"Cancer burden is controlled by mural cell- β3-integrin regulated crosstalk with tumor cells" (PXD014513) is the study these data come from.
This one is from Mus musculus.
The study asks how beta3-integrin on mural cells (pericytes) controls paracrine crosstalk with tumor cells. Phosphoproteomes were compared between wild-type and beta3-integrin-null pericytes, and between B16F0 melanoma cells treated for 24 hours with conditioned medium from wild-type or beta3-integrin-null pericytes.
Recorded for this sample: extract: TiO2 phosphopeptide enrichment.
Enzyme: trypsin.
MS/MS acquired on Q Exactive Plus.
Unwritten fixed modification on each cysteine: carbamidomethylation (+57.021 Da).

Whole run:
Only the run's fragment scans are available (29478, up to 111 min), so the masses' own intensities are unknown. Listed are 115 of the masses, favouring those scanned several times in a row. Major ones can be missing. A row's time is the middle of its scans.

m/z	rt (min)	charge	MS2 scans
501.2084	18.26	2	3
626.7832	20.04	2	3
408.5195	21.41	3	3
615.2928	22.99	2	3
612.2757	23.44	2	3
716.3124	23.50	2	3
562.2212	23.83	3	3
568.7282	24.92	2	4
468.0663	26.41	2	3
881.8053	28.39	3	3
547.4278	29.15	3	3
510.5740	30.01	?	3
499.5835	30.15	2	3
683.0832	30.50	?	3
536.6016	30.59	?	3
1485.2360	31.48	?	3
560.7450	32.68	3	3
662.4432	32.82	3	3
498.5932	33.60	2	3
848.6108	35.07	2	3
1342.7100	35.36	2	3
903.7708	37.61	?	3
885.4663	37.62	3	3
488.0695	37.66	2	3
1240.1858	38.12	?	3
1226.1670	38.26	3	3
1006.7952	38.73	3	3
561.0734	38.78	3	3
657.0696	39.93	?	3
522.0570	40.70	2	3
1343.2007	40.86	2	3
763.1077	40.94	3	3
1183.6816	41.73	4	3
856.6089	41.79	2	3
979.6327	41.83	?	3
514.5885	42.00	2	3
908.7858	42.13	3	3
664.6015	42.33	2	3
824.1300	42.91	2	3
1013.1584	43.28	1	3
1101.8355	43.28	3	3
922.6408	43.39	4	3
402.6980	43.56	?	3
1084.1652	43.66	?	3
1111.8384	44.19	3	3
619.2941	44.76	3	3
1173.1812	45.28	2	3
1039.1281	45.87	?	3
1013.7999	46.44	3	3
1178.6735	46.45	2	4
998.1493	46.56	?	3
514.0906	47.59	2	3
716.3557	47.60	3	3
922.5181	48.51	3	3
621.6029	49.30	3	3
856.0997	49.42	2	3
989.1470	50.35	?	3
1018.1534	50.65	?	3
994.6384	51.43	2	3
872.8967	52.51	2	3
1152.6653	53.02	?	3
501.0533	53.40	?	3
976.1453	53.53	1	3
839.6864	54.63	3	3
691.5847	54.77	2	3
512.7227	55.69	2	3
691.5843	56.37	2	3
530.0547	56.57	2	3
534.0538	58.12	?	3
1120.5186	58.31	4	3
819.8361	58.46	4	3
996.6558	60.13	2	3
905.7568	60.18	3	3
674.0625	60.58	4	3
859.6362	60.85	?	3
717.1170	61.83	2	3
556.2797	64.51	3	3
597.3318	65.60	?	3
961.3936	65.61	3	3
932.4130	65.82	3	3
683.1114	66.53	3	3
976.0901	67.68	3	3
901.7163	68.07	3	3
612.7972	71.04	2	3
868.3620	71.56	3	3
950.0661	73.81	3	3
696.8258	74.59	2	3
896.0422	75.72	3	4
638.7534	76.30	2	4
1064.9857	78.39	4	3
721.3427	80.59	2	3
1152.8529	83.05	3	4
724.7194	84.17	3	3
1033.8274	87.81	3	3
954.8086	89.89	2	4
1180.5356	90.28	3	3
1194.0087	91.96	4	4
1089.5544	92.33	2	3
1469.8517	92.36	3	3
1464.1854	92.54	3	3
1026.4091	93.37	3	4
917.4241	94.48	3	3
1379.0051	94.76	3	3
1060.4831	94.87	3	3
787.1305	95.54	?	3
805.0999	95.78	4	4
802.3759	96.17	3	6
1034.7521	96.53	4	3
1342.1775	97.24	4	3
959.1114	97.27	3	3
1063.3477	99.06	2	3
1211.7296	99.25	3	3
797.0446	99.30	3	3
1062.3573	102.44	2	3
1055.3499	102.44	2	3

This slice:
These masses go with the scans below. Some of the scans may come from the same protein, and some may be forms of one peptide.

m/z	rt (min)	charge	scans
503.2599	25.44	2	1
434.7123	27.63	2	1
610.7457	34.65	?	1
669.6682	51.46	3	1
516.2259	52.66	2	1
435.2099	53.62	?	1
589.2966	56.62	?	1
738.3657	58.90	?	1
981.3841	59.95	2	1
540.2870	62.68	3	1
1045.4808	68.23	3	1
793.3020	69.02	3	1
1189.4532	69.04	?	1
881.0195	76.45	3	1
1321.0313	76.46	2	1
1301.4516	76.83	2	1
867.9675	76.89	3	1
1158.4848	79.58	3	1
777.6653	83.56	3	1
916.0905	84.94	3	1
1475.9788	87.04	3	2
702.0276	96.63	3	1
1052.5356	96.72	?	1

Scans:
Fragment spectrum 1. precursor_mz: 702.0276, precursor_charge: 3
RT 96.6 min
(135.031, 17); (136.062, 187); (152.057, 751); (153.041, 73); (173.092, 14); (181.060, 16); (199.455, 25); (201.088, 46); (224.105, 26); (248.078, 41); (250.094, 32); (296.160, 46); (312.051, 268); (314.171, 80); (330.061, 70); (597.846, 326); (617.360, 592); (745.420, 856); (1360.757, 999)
Fragment matches: [(617.360, "y5"), (745.420, "y6 +Q"), (201.088, "b2 +EA"), (314.171, "b3 +L"), (597.846, "y11-H3PO4²⁺"), (296.160, "b3-H2O"), (173.092, "a2")]
Likeliest peptide: EALVSQPSS(ph)PGLLQSLLER
ID confidence: 85%
Competing matches: something else (15%)

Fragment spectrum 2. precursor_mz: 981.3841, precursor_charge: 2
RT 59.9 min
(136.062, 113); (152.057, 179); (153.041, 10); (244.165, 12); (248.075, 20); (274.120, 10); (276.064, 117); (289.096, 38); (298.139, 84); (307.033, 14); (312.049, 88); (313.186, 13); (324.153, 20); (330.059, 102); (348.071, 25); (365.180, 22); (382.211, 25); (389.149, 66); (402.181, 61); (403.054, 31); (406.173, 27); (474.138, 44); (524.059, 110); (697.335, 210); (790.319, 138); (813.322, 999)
Fragment matches: [(244.165, "y2 +PK"), (813.322, "y7"), (276.064, "b2 +DC"), (389.149, "b3 +L"), (790.319, "b6 +CQL"), (313.186, "y3-H3PO4"), (274.120, "internal-CL"), (289.096, "internal-CQ"), (402.181, "internal-LCQ")]
Likeliest peptide: DCLCQLCAQPMSSS(ph)PK
ID confidence: 75%
Competing matches: DCLCQLCAQPMSS(ph)SPK (10%); DCLCQLCAQPMS(ph)SSPK (5%)
The site of the modification is ambiguous.

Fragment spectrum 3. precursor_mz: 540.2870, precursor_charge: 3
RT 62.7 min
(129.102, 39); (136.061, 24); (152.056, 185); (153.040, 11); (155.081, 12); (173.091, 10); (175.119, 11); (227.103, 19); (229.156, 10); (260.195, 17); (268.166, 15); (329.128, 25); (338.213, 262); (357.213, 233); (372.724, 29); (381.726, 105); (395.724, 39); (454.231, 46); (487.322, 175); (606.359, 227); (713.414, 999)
Fragment matches: [(260.195, "y2 +LK"), (487.322, "y4 +LN"), (713.414, "y6 +PE"), (357.213, "y6²⁺"), (129.102, "y1-H2O"), (173.091, "a2"), (227.103, "internal-PE"), (454.231, "internal-PELN")]
Likeliest peptide: EALKIS(ph)PSPELNLK
ID confidence: 55%
Competing matches: EALKISPS(ph)PELNLK (5%); something else (40%)
The site of the modification is ambiguous.

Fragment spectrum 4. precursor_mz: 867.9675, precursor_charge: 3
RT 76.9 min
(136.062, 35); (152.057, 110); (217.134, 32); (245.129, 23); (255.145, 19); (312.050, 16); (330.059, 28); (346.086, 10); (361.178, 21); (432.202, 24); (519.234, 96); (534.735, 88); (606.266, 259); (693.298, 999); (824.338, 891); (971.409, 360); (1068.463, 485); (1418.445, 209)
Fragment matches: [(432.202, "y3 +CPR"), (519.234, "y4 +S"), (606.266, "y5 +S"), (693.298, "y6 +S"), (824.338, "y7 +M"), (971.409, "y8 +F"), (1068.463, "y9 +P"), (534.735, "y9²⁺"), (255.145, "y2-NH3"), (217.134, "internal-PF-CO"), (245.129, "internal-PF"), (346.086, "internal-DDD")]
Likeliest peptide: GVDFES(ph)DEDDDDDPFMSSSCPR
ID confidence: 90%

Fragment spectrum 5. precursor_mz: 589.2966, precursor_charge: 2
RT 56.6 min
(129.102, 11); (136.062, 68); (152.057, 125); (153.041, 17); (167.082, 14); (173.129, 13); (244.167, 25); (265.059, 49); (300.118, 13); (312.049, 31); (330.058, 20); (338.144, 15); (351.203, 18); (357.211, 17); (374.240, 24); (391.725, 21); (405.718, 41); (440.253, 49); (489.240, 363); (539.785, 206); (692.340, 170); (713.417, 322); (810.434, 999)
Fragment matches: [(374.240, "y3 +NLK"), (713.417, "y6 +PEL"), (357.211, "y6²⁺"), (489.240, "y8²⁺ +PS(ph)"), (129.102, "y1-H2O"), (391.725, "y7-H3PO4²⁺"), (440.253, "y8-H3PO4²⁺"), (173.129, "a2")]
Likeliest peptide: ISPS(ph)PELNLK
ID confidence: 90%

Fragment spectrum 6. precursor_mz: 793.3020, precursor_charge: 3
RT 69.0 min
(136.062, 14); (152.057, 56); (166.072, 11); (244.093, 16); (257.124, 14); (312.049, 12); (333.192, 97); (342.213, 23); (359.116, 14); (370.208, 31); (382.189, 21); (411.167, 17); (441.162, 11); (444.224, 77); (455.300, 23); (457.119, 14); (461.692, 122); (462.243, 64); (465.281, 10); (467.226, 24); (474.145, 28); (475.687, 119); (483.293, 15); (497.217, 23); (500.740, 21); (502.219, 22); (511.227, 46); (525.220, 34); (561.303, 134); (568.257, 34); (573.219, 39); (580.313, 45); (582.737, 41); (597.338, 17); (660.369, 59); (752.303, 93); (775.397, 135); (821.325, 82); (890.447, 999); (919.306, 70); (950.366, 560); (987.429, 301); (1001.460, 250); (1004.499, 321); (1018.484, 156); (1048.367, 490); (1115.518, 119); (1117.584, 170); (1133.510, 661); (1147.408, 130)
Fragment matches: [(333.192, "y2 +WK"), (561.303, "y4 +VE"), (660.369, "y5 +V"), (775.397, "y6 +D"), (1018.484, "y8 +QD"), (1133.510, "y9 +D"), (382.189, "b3 +LMH"), (497.217, "b4 +D"), (568.257, "b5 +A"), (444.224, "y3-H2O"), (1001.460, "y8-NH3"), (500.740, "y8-H2O²⁺"), (752.303, "b7-H3PO4"), (919.306, "b8-H3PO4"), (1147.408, "b10-H3PO4"), (359.116, "internal-DQD"), (474.145, "internal-DQDD")]
Likeliest peptide: LMHDAS(ph)DS(ph)EVDQDDVVEWK
ID confidence: 99%

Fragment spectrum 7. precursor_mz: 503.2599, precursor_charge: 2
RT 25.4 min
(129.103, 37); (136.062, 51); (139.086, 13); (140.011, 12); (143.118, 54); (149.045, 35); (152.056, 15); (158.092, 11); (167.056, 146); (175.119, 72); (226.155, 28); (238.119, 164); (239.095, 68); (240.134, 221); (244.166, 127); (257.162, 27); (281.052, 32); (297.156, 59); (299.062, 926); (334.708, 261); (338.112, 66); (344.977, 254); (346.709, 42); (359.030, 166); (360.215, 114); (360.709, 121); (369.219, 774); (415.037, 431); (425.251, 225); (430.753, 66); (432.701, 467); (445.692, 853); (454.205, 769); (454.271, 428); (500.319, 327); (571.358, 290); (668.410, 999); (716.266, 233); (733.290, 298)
Fragment matches: [(244.166, "y2 +PK"), (500.319, "y4 +QK"), (571.358, "y5 +A"), (668.410, "y6 +P"), (334.708, "y6²⁺"), (338.112, "b3 +GLS(ph)"), (129.103, "y1-H2O"), (226.155, "y2-H2O"), (369.219, "y7-H3PO4²⁺"), (240.134, "b3-H3PO4"), (143.118, "a2"), (454.271, "precursor-H3PO4²⁺"), (297.156, "internal-PAQ"), (425.251, "internal-PAQK")]
Likeliest peptide: GLS(ph)PAQKPK
ID confidence: 99%

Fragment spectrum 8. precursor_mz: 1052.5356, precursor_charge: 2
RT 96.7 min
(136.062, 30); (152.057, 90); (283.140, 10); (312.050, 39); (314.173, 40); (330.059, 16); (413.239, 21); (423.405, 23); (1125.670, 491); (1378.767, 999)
Fragment matches: [(1125.670, "y10"), (314.173, "b3 +EAL"), (413.239, "b4 +V"), (1378.767, "y13-H3PO4")]
Likeliest peptide: EALVSQPSS(ph)PGLLQSLLER
ID confidence: 50%
Competing matches: EALVSQPS(ph)SPGLLQSLLER (10%); something else (40%)
The site of the modification is ambiguous.

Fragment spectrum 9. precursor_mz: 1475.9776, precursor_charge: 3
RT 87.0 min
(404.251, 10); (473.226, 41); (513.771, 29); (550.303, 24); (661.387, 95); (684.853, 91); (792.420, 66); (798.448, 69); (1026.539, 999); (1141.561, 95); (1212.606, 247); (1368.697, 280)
Fragment matches: [(404.251, "y4"), (661.387, "y7 +GSL"), (798.448, "y8 +H"), (1026.539, "y10 +PM"), (513.771, "y10²⁺"), (1141.561, "y11 +D"), (1212.606, "y12 +A"), (1368.697, "y14 +GV"), (684.853, "y14²⁺"), (550.303, "b5"), (792.420, "b7 +IE")]
Likeliest peptide: LPNPQIEWQNSTIDSEDGEQFDS(ph)MTDGVADPMHGSLTGVK
ID confidence: 15%
Competing matches: LPNPQIEWQNSTIDS(ph)EDGEQFDSMTDGVADPMHGSLTGVK (15%); LPNPQIEWQNS(ph)TIDSEDGEQFDSMTDGVADPMHGSLTGVK (15%); LPNPQIEWQNST(ph)IDSEDGEQFDSMTDGVADPMHGSLTGVK (5%); something else (50%)
The site of the modification is ambiguous.

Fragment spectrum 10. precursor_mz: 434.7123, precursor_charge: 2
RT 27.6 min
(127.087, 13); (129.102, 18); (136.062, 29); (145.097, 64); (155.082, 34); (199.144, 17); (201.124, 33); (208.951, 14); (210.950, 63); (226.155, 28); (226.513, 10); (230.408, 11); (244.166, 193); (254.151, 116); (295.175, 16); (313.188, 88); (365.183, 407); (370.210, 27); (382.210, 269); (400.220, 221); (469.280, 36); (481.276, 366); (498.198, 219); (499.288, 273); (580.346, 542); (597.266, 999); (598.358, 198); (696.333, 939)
Fragment matches: [(244.166, "y2 +PK"), (498.198, "y4 +SS(ph)"), (597.266, "y5 +V"), (696.333, "y6 +V"), (129.102, "y1-H2O"), (226.155, "y2-H2O"), (313.188, "y3-H3PO4"), (400.220, "y4-H3PO4"), (499.288, "y5-H3PO4"), (598.358, "y6-H3PO4"), (155.082, "b2-H2O"), (254.151, "b3-H2O"), (145.097, "a2"), (199.144, "internal-VV"), (201.124, "internal-TV")]
Likeliest peptide: ATVVSS(ph)PK
ID confidence: 90%
Competing matches: ATVVS(ph)SPK (10%)
The site of the modification is ambiguous.

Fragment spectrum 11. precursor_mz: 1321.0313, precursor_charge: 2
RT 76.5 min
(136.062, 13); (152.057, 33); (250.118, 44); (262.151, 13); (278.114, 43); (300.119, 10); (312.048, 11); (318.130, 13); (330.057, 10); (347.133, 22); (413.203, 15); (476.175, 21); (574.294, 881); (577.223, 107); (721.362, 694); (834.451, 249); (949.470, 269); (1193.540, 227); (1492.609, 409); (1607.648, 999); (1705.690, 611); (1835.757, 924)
Fragment matches: [(262.151, "y2 +SR"), (574.294, "y5 +PTN"), (721.362, "y6 +F"), (834.451, "y7 +I"), (949.470, "y8 +D"), (1193.540, "y10 +ED"), (278.114, "b2 +NY"), (1492.609, "y13-H3PO4"), (1607.648, "y14-H3PO4"), (1835.757, "y16-H3PO4"), (347.133, "b3-H2O"), (476.175, "b4-H2O"), (577.223, "b5-H2O"), (250.118, "a2"), (300.119, "internal-SET-H2O"), (318.130, "internal-SET")]
Likeliest peptide: NYSETIEVDDS(ph)DEDDIFPTNSR
ID confidence: 90%

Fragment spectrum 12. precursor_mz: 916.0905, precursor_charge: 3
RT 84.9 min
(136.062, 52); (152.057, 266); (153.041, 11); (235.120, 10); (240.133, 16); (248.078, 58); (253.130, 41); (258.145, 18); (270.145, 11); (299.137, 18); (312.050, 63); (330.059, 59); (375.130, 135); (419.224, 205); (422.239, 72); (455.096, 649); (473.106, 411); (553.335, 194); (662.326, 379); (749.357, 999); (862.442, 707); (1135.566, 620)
Fragment matches: [(419.224, "y4"), (662.326, "y6 +GW"), (749.357, "y7 +S"), (862.442, "y8 +I"), (1135.566, "y10 +CL"), (258.145, "b3 +VAS"), (240.133, "b3-H2O"), (553.335, "b6-H3PO4")]
Likeliest peptide: VASIS(ph)LPTSCASAGTQCLISGWGNTK
ID confidence: 50%
Competing matches: VASISLPTSCAS(ph)AGTQCLISGWGNTK (15%); VASISLPTS(ph)CASAGTQCLISGWGNTK (10%); VASISLPT(ph)SCASAGTQCLISGWGNTK (5%); something else (20%)
The site of the modification is ambiguous.

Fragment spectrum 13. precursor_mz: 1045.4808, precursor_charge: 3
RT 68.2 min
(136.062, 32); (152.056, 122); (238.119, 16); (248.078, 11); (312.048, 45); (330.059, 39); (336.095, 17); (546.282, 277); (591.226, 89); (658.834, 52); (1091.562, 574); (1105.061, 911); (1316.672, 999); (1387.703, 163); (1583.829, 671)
Fragment matches: [(1091.562, "y10"), (546.282, "y10²⁺"), (1316.672, "y12 +PQ"), (658.834, "y12²⁺"), (1387.703, "y13 +A"), (1583.829, "y15 +PV"), (1105.061, "y21²⁺"), (336.095, "b3 +S(ph)PA"), (238.119, "b3-H3PO4"), (591.226, "internal-PAFCD")]
Likeliest peptide: S(ph)PAPAFCDPPACSLPVAPQPPQHLSEAGR
ID confidence: 60%
Competing matches: something else (40%)

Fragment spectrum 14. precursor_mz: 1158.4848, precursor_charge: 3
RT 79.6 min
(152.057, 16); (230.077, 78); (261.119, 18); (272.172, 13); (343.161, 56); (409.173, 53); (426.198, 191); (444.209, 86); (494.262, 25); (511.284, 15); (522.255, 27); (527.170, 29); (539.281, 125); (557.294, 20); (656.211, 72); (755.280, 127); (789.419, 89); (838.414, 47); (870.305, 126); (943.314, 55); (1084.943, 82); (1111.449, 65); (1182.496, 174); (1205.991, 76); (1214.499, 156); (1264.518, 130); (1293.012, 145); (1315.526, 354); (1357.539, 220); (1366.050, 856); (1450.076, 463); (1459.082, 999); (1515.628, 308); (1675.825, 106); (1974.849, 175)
Fragment matches: [(261.119, "y2 +NQ"), (527.170, "y4 +D(na)E"), (656.211, "y5 +E"), (755.280, "y6 +V"), (870.305, "y7 +D"), (1111.449, "y9 +LQ"), (1182.496, "y10 +A"), (1084.943, "y19²⁺"), (1214.499, "y21²⁺ +MQ"), (1315.526, "y23²⁺ +SD"), (1366.050, "y24²⁺ +T"), (1459.082, "y25²⁺ +W"), (1515.628, "y26²⁺ +L"), (230.077, "b2 +DN"), (343.161, "b3 +L"), (444.209, "b4 +T"), (557.294, "b5 +L"), (1205.991, "y21-NH3²⁺"), (1357.539, "y24-NH3²⁺"), (1450.076, "y25-H2O²⁺"), (426.198, "b4-H2O"), (539.281, "b5-H2O")]
Likeliest peptide: DNLTLWTSDMQGDGEEQNKEALQDVEDENQ with a sodium ion in place of a proton (+21.982 Da) (unlocalised)
ID confidence: 90%

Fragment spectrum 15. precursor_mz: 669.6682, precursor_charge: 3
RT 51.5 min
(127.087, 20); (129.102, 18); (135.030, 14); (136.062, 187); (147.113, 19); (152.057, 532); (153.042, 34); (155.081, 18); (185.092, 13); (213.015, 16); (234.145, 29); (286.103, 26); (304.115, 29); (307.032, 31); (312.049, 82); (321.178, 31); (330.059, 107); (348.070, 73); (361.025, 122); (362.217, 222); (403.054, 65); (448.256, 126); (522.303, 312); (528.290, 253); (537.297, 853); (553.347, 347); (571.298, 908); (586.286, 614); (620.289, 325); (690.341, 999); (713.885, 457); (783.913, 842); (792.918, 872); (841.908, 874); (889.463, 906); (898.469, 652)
Fragment matches: [(147.113, "y1 +K"), (234.145, "y2 +S"), (321.178, "y3 +S"), (690.341, "y7"), (841.908, "y16²⁺"), (129.102, "y1-H2O"), (713.885, "y14-H3PO4²⁺"), (792.918, "y16-H3PO4²⁺"), (898.469, "y19-H3PO4²⁺")]
Likeliest peptide: LGGPSASLRPLTS(ph)PSANSSK
ID confidence: 70%
Competing matches: LGGPSASLRPLT(ph)SPSANSSK (15%); something else (15%)
The site of the modification is ambiguous.

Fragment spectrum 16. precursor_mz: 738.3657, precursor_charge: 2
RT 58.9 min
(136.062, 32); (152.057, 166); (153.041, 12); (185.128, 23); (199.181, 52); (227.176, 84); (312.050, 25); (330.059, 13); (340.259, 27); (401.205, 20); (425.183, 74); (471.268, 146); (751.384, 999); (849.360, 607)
Fragment matches: [(471.268, "y4"), (849.360, "y8"), (425.183, "y8²⁺"), (227.176, "b2 +LL"), (340.259, "b3 +L"), (751.384, "y8-H3PO4"), (199.181, "a2"), (185.128, "internal-LA"), (401.205, "internal-LATD")]
Likeliest peptide: LLLATDPGGS(ph)PAQR
ID confidence: 90%

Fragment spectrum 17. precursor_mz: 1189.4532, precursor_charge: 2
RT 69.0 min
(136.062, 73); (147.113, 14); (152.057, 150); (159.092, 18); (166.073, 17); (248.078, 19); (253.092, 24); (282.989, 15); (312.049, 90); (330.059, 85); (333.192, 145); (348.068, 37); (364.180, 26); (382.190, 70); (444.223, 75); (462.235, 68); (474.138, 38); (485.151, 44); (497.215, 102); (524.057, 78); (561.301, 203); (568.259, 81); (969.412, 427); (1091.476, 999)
The same neutral mass as scan 6, in a different charge state and at about the same time. The peaks in common include scan 6's b3, b4, b5, y2 and y4.
Fragment matches: [(147.113, "y1 +K"), (333.192, "y2 +W"), (462.235, "y3 +E"), (561.301, "y4 +V"), (382.190, "b3 +LMH"), (497.215, "b4 +D"), (568.259, "b5 +A"), (444.223, "y3-H2O"), (364.180, "b3-H2O"), (159.092, "imm(W)")]
Likeliest peptide: LMHDAS(ph)DS(ph)EVDQDDVVEWK
ID confidence: 90%

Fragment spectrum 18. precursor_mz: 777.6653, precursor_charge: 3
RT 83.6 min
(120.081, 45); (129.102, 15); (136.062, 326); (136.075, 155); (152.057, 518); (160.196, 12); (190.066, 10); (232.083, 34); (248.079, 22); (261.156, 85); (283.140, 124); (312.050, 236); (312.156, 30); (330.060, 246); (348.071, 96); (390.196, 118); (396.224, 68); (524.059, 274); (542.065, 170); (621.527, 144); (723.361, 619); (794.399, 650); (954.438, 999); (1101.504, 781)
Fragment matches: [(261.156, "y3 +GGK"), (390.196, "y4 +E"), (723.361, "y7 +GYL"), (794.399, "y8 +A"), (954.438, "y9 +C"), (1101.504, "y10 +F"), (129.102, "y1-H2O"), (283.140, "internal-PGQ"), (396.224, "internal-PGQI"), (120.081, "imm(F)"), (136.075, "imm(Y)")]
Likeliest peptide: S(ph)AYPGQITSNMFCAGYLEGGK
ID confidence: 35%
Competing matches: SAYPGQITS(ph)NMFCAGYLEGGK (25%); SAYPGQIT(ph)SNMFCAGYLEGGK (15%); SAY(ph)PGQITSNMFCAGYLEGGK (15%)
The site of the modification is ambiguous.

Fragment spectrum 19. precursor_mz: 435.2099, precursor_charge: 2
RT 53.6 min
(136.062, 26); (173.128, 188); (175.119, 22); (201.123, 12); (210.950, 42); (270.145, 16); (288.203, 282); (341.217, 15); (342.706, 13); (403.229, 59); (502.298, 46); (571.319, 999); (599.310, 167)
Fragment matches: [(175.119, "y1 +R"), (288.203, "y2 +I"), (403.229, "y3 +D"), (502.298, "y4 +V"), (201.123, "b2 +SI"), (571.319, "y5-H3PO4"), (342.706, "y6-H3PO4²⁺"), (270.145, "b3-H3PO4"), (173.128, "a2")]
Likeliest peptide: SIS(ph)VDIR
ID confidence: 99%

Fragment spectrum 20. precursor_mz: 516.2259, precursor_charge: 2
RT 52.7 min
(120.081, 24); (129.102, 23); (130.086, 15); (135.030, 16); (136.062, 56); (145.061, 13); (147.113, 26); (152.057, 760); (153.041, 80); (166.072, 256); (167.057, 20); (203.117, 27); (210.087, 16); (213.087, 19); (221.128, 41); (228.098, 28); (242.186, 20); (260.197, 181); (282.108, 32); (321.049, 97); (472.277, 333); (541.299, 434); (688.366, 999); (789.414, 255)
Fragment matches: [(147.113, "y1 +K"), (260.197, "y2 +L"), (472.277, "y4 +PD"), (145.061, "b2 +GS"), (129.102, "y1-H2O"), (130.086, "y1-NH3"), (242.186, "y2-H2O"), (541.299, "y5-H3PO4"), (688.366, "y6-H3PO4"), (789.414, "y7-H3PO4"), (228.098, "b3-H2O"), (213.087, "internal-PD"), (120.081, "imm(F)")]
Likeliest peptide: GSTFS(ph)PDLK
ID confidence: 99%

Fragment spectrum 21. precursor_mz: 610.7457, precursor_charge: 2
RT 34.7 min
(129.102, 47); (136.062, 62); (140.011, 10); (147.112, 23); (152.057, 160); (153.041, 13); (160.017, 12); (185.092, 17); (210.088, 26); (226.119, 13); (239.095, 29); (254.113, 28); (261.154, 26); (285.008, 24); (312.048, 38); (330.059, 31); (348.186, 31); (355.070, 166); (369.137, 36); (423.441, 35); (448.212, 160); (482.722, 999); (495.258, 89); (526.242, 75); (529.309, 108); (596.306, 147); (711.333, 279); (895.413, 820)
Fragment matches: [(147.112, "y1 +K"), (261.154, "y2 +N"), (348.186, "y3 +S"), (495.258, "y4 +F"), (596.306, "y5 +T"), (711.333, "y6 +D"), (895.413, "y8 +PS"), (448.212, "y8²⁺"), (129.102, "y1-H2O"), (482.722, "y9-H3PO4²⁺"), (526.242, "y10-H3PO4²⁺"), (185.092, "internal-PS")]
Likeliest peptide: ASS(ph)PSDTFSNK
ID confidence: 95%

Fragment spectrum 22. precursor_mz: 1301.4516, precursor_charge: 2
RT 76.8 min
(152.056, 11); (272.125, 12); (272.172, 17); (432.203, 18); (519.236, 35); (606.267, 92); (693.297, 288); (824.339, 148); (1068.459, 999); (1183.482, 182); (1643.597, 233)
Same neutral mass as scan 4, at another charge and at about the same time. Recurring here: scan 4's y3, y4, y5, y6, y7 and y9.
Fragment matches: [(272.172, "y2 +PR"), (432.203, "y3 +C"), (519.236, "y4 +S"), (606.267, "y5 +S"), (693.297, "y6 +S"), (824.339, "y7 +M"), (1068.459, "y9 +PF"), (1183.482, "y10 +D"), (1643.597, "y14"), (272.125, "b3 +GVD")]
Likeliest peptide: GVDFES(ph)DEDDDDDPFMSSSCPR
ID confidence: 90%

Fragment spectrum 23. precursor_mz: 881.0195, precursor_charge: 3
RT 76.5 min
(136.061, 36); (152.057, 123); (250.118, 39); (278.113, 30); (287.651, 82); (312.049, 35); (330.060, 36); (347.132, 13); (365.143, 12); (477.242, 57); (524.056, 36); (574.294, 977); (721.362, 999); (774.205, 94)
Fragment matches: [(477.242, "y4"), (574.294, "y5 +P"), (287.651, "y5²⁺"), (721.362, "y6 +F"), (278.113, "b2 +NY"), (365.143, "b3 +S"), (347.132, "b3-H2O"), (250.118, "a2")]
Likeliest peptide: NYSETIEVDDS(ph)DEDDIFPTNSR
ID confidence: 35%
Competing matches: NYSET(ph)IEVDDSDEDDIFPTNSR (15%); NYS(ph)ETIEVDDSDEDDIFPTNSR (5%); something else (45%)
The site of the modification is ambiguous.

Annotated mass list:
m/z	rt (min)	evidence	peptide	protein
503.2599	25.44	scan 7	GLS(ph)PAQKPK	Znf638
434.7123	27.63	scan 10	ATVVSS(ph)PK (site uncertain)	Znf638
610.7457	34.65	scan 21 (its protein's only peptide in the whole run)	ASS(ph)PSDTFSNK	Znf608 (rests on one peptide)
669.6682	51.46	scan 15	LGGPSASLRPLTS(ph)PSANSSK (site uncertain)	Aspscr1
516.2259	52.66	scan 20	GSTFS(ph)PDLK	Znf638
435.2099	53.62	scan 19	SIS(ph)VDIR	Ankrd11
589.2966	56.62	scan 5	ISPS(ph)PELNLK	Znf638
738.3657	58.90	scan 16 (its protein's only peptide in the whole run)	LLLATDPGGS(ph)PAQR	Atat1 (rests on one peptide)
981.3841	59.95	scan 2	DCLCQLCAQPMSSS(ph)PK (site uncertain)	Ablim1
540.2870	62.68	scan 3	EALKIS(ph)PSPELNLK (uncertain)	Znf638, if the peptide is right
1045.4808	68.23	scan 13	S(ph)PAPAFCDPPACSLPVAPQPPQHLSEAGR (uncertain)	Rere, if the peptide is right
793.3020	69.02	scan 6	LMHDAS(ph)DS(ph)EVDQDDVVEWK	Adnp
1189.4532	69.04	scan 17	LMHDAS(ph)DS(ph)EVDQDDVVEWK	Adnp
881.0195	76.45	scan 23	NYSETIEVDDS(ph)DEDDIFPTNSR (only a guess)	Mre11, if the peptide is right
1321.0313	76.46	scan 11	NYSETIEVDDS(ph)DEDDIFPTNSR	Mre11
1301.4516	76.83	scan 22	GVDFES(ph)DEDDDDDPFMSSSCPR	Mre11
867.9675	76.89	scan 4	GVDFES(ph)DEDDDDDPFMSSSCPR	Mre11
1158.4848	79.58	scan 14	DNLTLWTSDMQGDGEEQNKEALQDVEDENQ and a sodium ion in place of a proton (+21.982 Da), position not fixed by the fragments	Ywhae
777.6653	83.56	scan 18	S(ph)AYPGQITSNMFCAGYLEGGK (site uncertain)	PRSS1 of Bos taurus, a contaminant
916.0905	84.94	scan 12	VASIS(ph)LPTSCASAGTQCLISGWGNTK (site uncertain)	PRSS1 of Bos taurus, a contaminant
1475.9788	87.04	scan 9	LPNPQIEWQNSTIDSEDGEQFDS(ph)MTDGVADPMHGSLTGVK (only a guess)	Adnp, if the peptide is right
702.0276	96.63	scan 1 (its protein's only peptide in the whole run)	EALVSQPSS(ph)PGLLQSLLER	Kdm5c (rests on one peptide)
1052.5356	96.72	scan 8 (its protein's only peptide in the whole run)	EALVSQPSS(ph)PGLLQSLLER (uncertain)	Kdm5c, if the peptide is right (rests on one peptide)

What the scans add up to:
- Scans 4, 11 and 22: 2 peptides of Double-strand break repair protein MRE11 (Mre11, Q61216). These scans cover residues 638-659 and 681-702 of its 706 residues. Scan 23 may belong here too.
- Scans 5, 7, 10 and 20: 4 peptides of Zinc finger protein 638 (Znf638, Q61464). These scans cover residues 604-612, 1095-1103, 1395-1402 and 1568-1577 of its 1960 residues. Scan 3 may belong here too.
- Scans 12 and 18: 2 peptides of Serine protease 1 (PRSS1, P00760, Bos taurus), a common contaminant. These scans cover residues 123-148 and 173-193 of its 246 residues.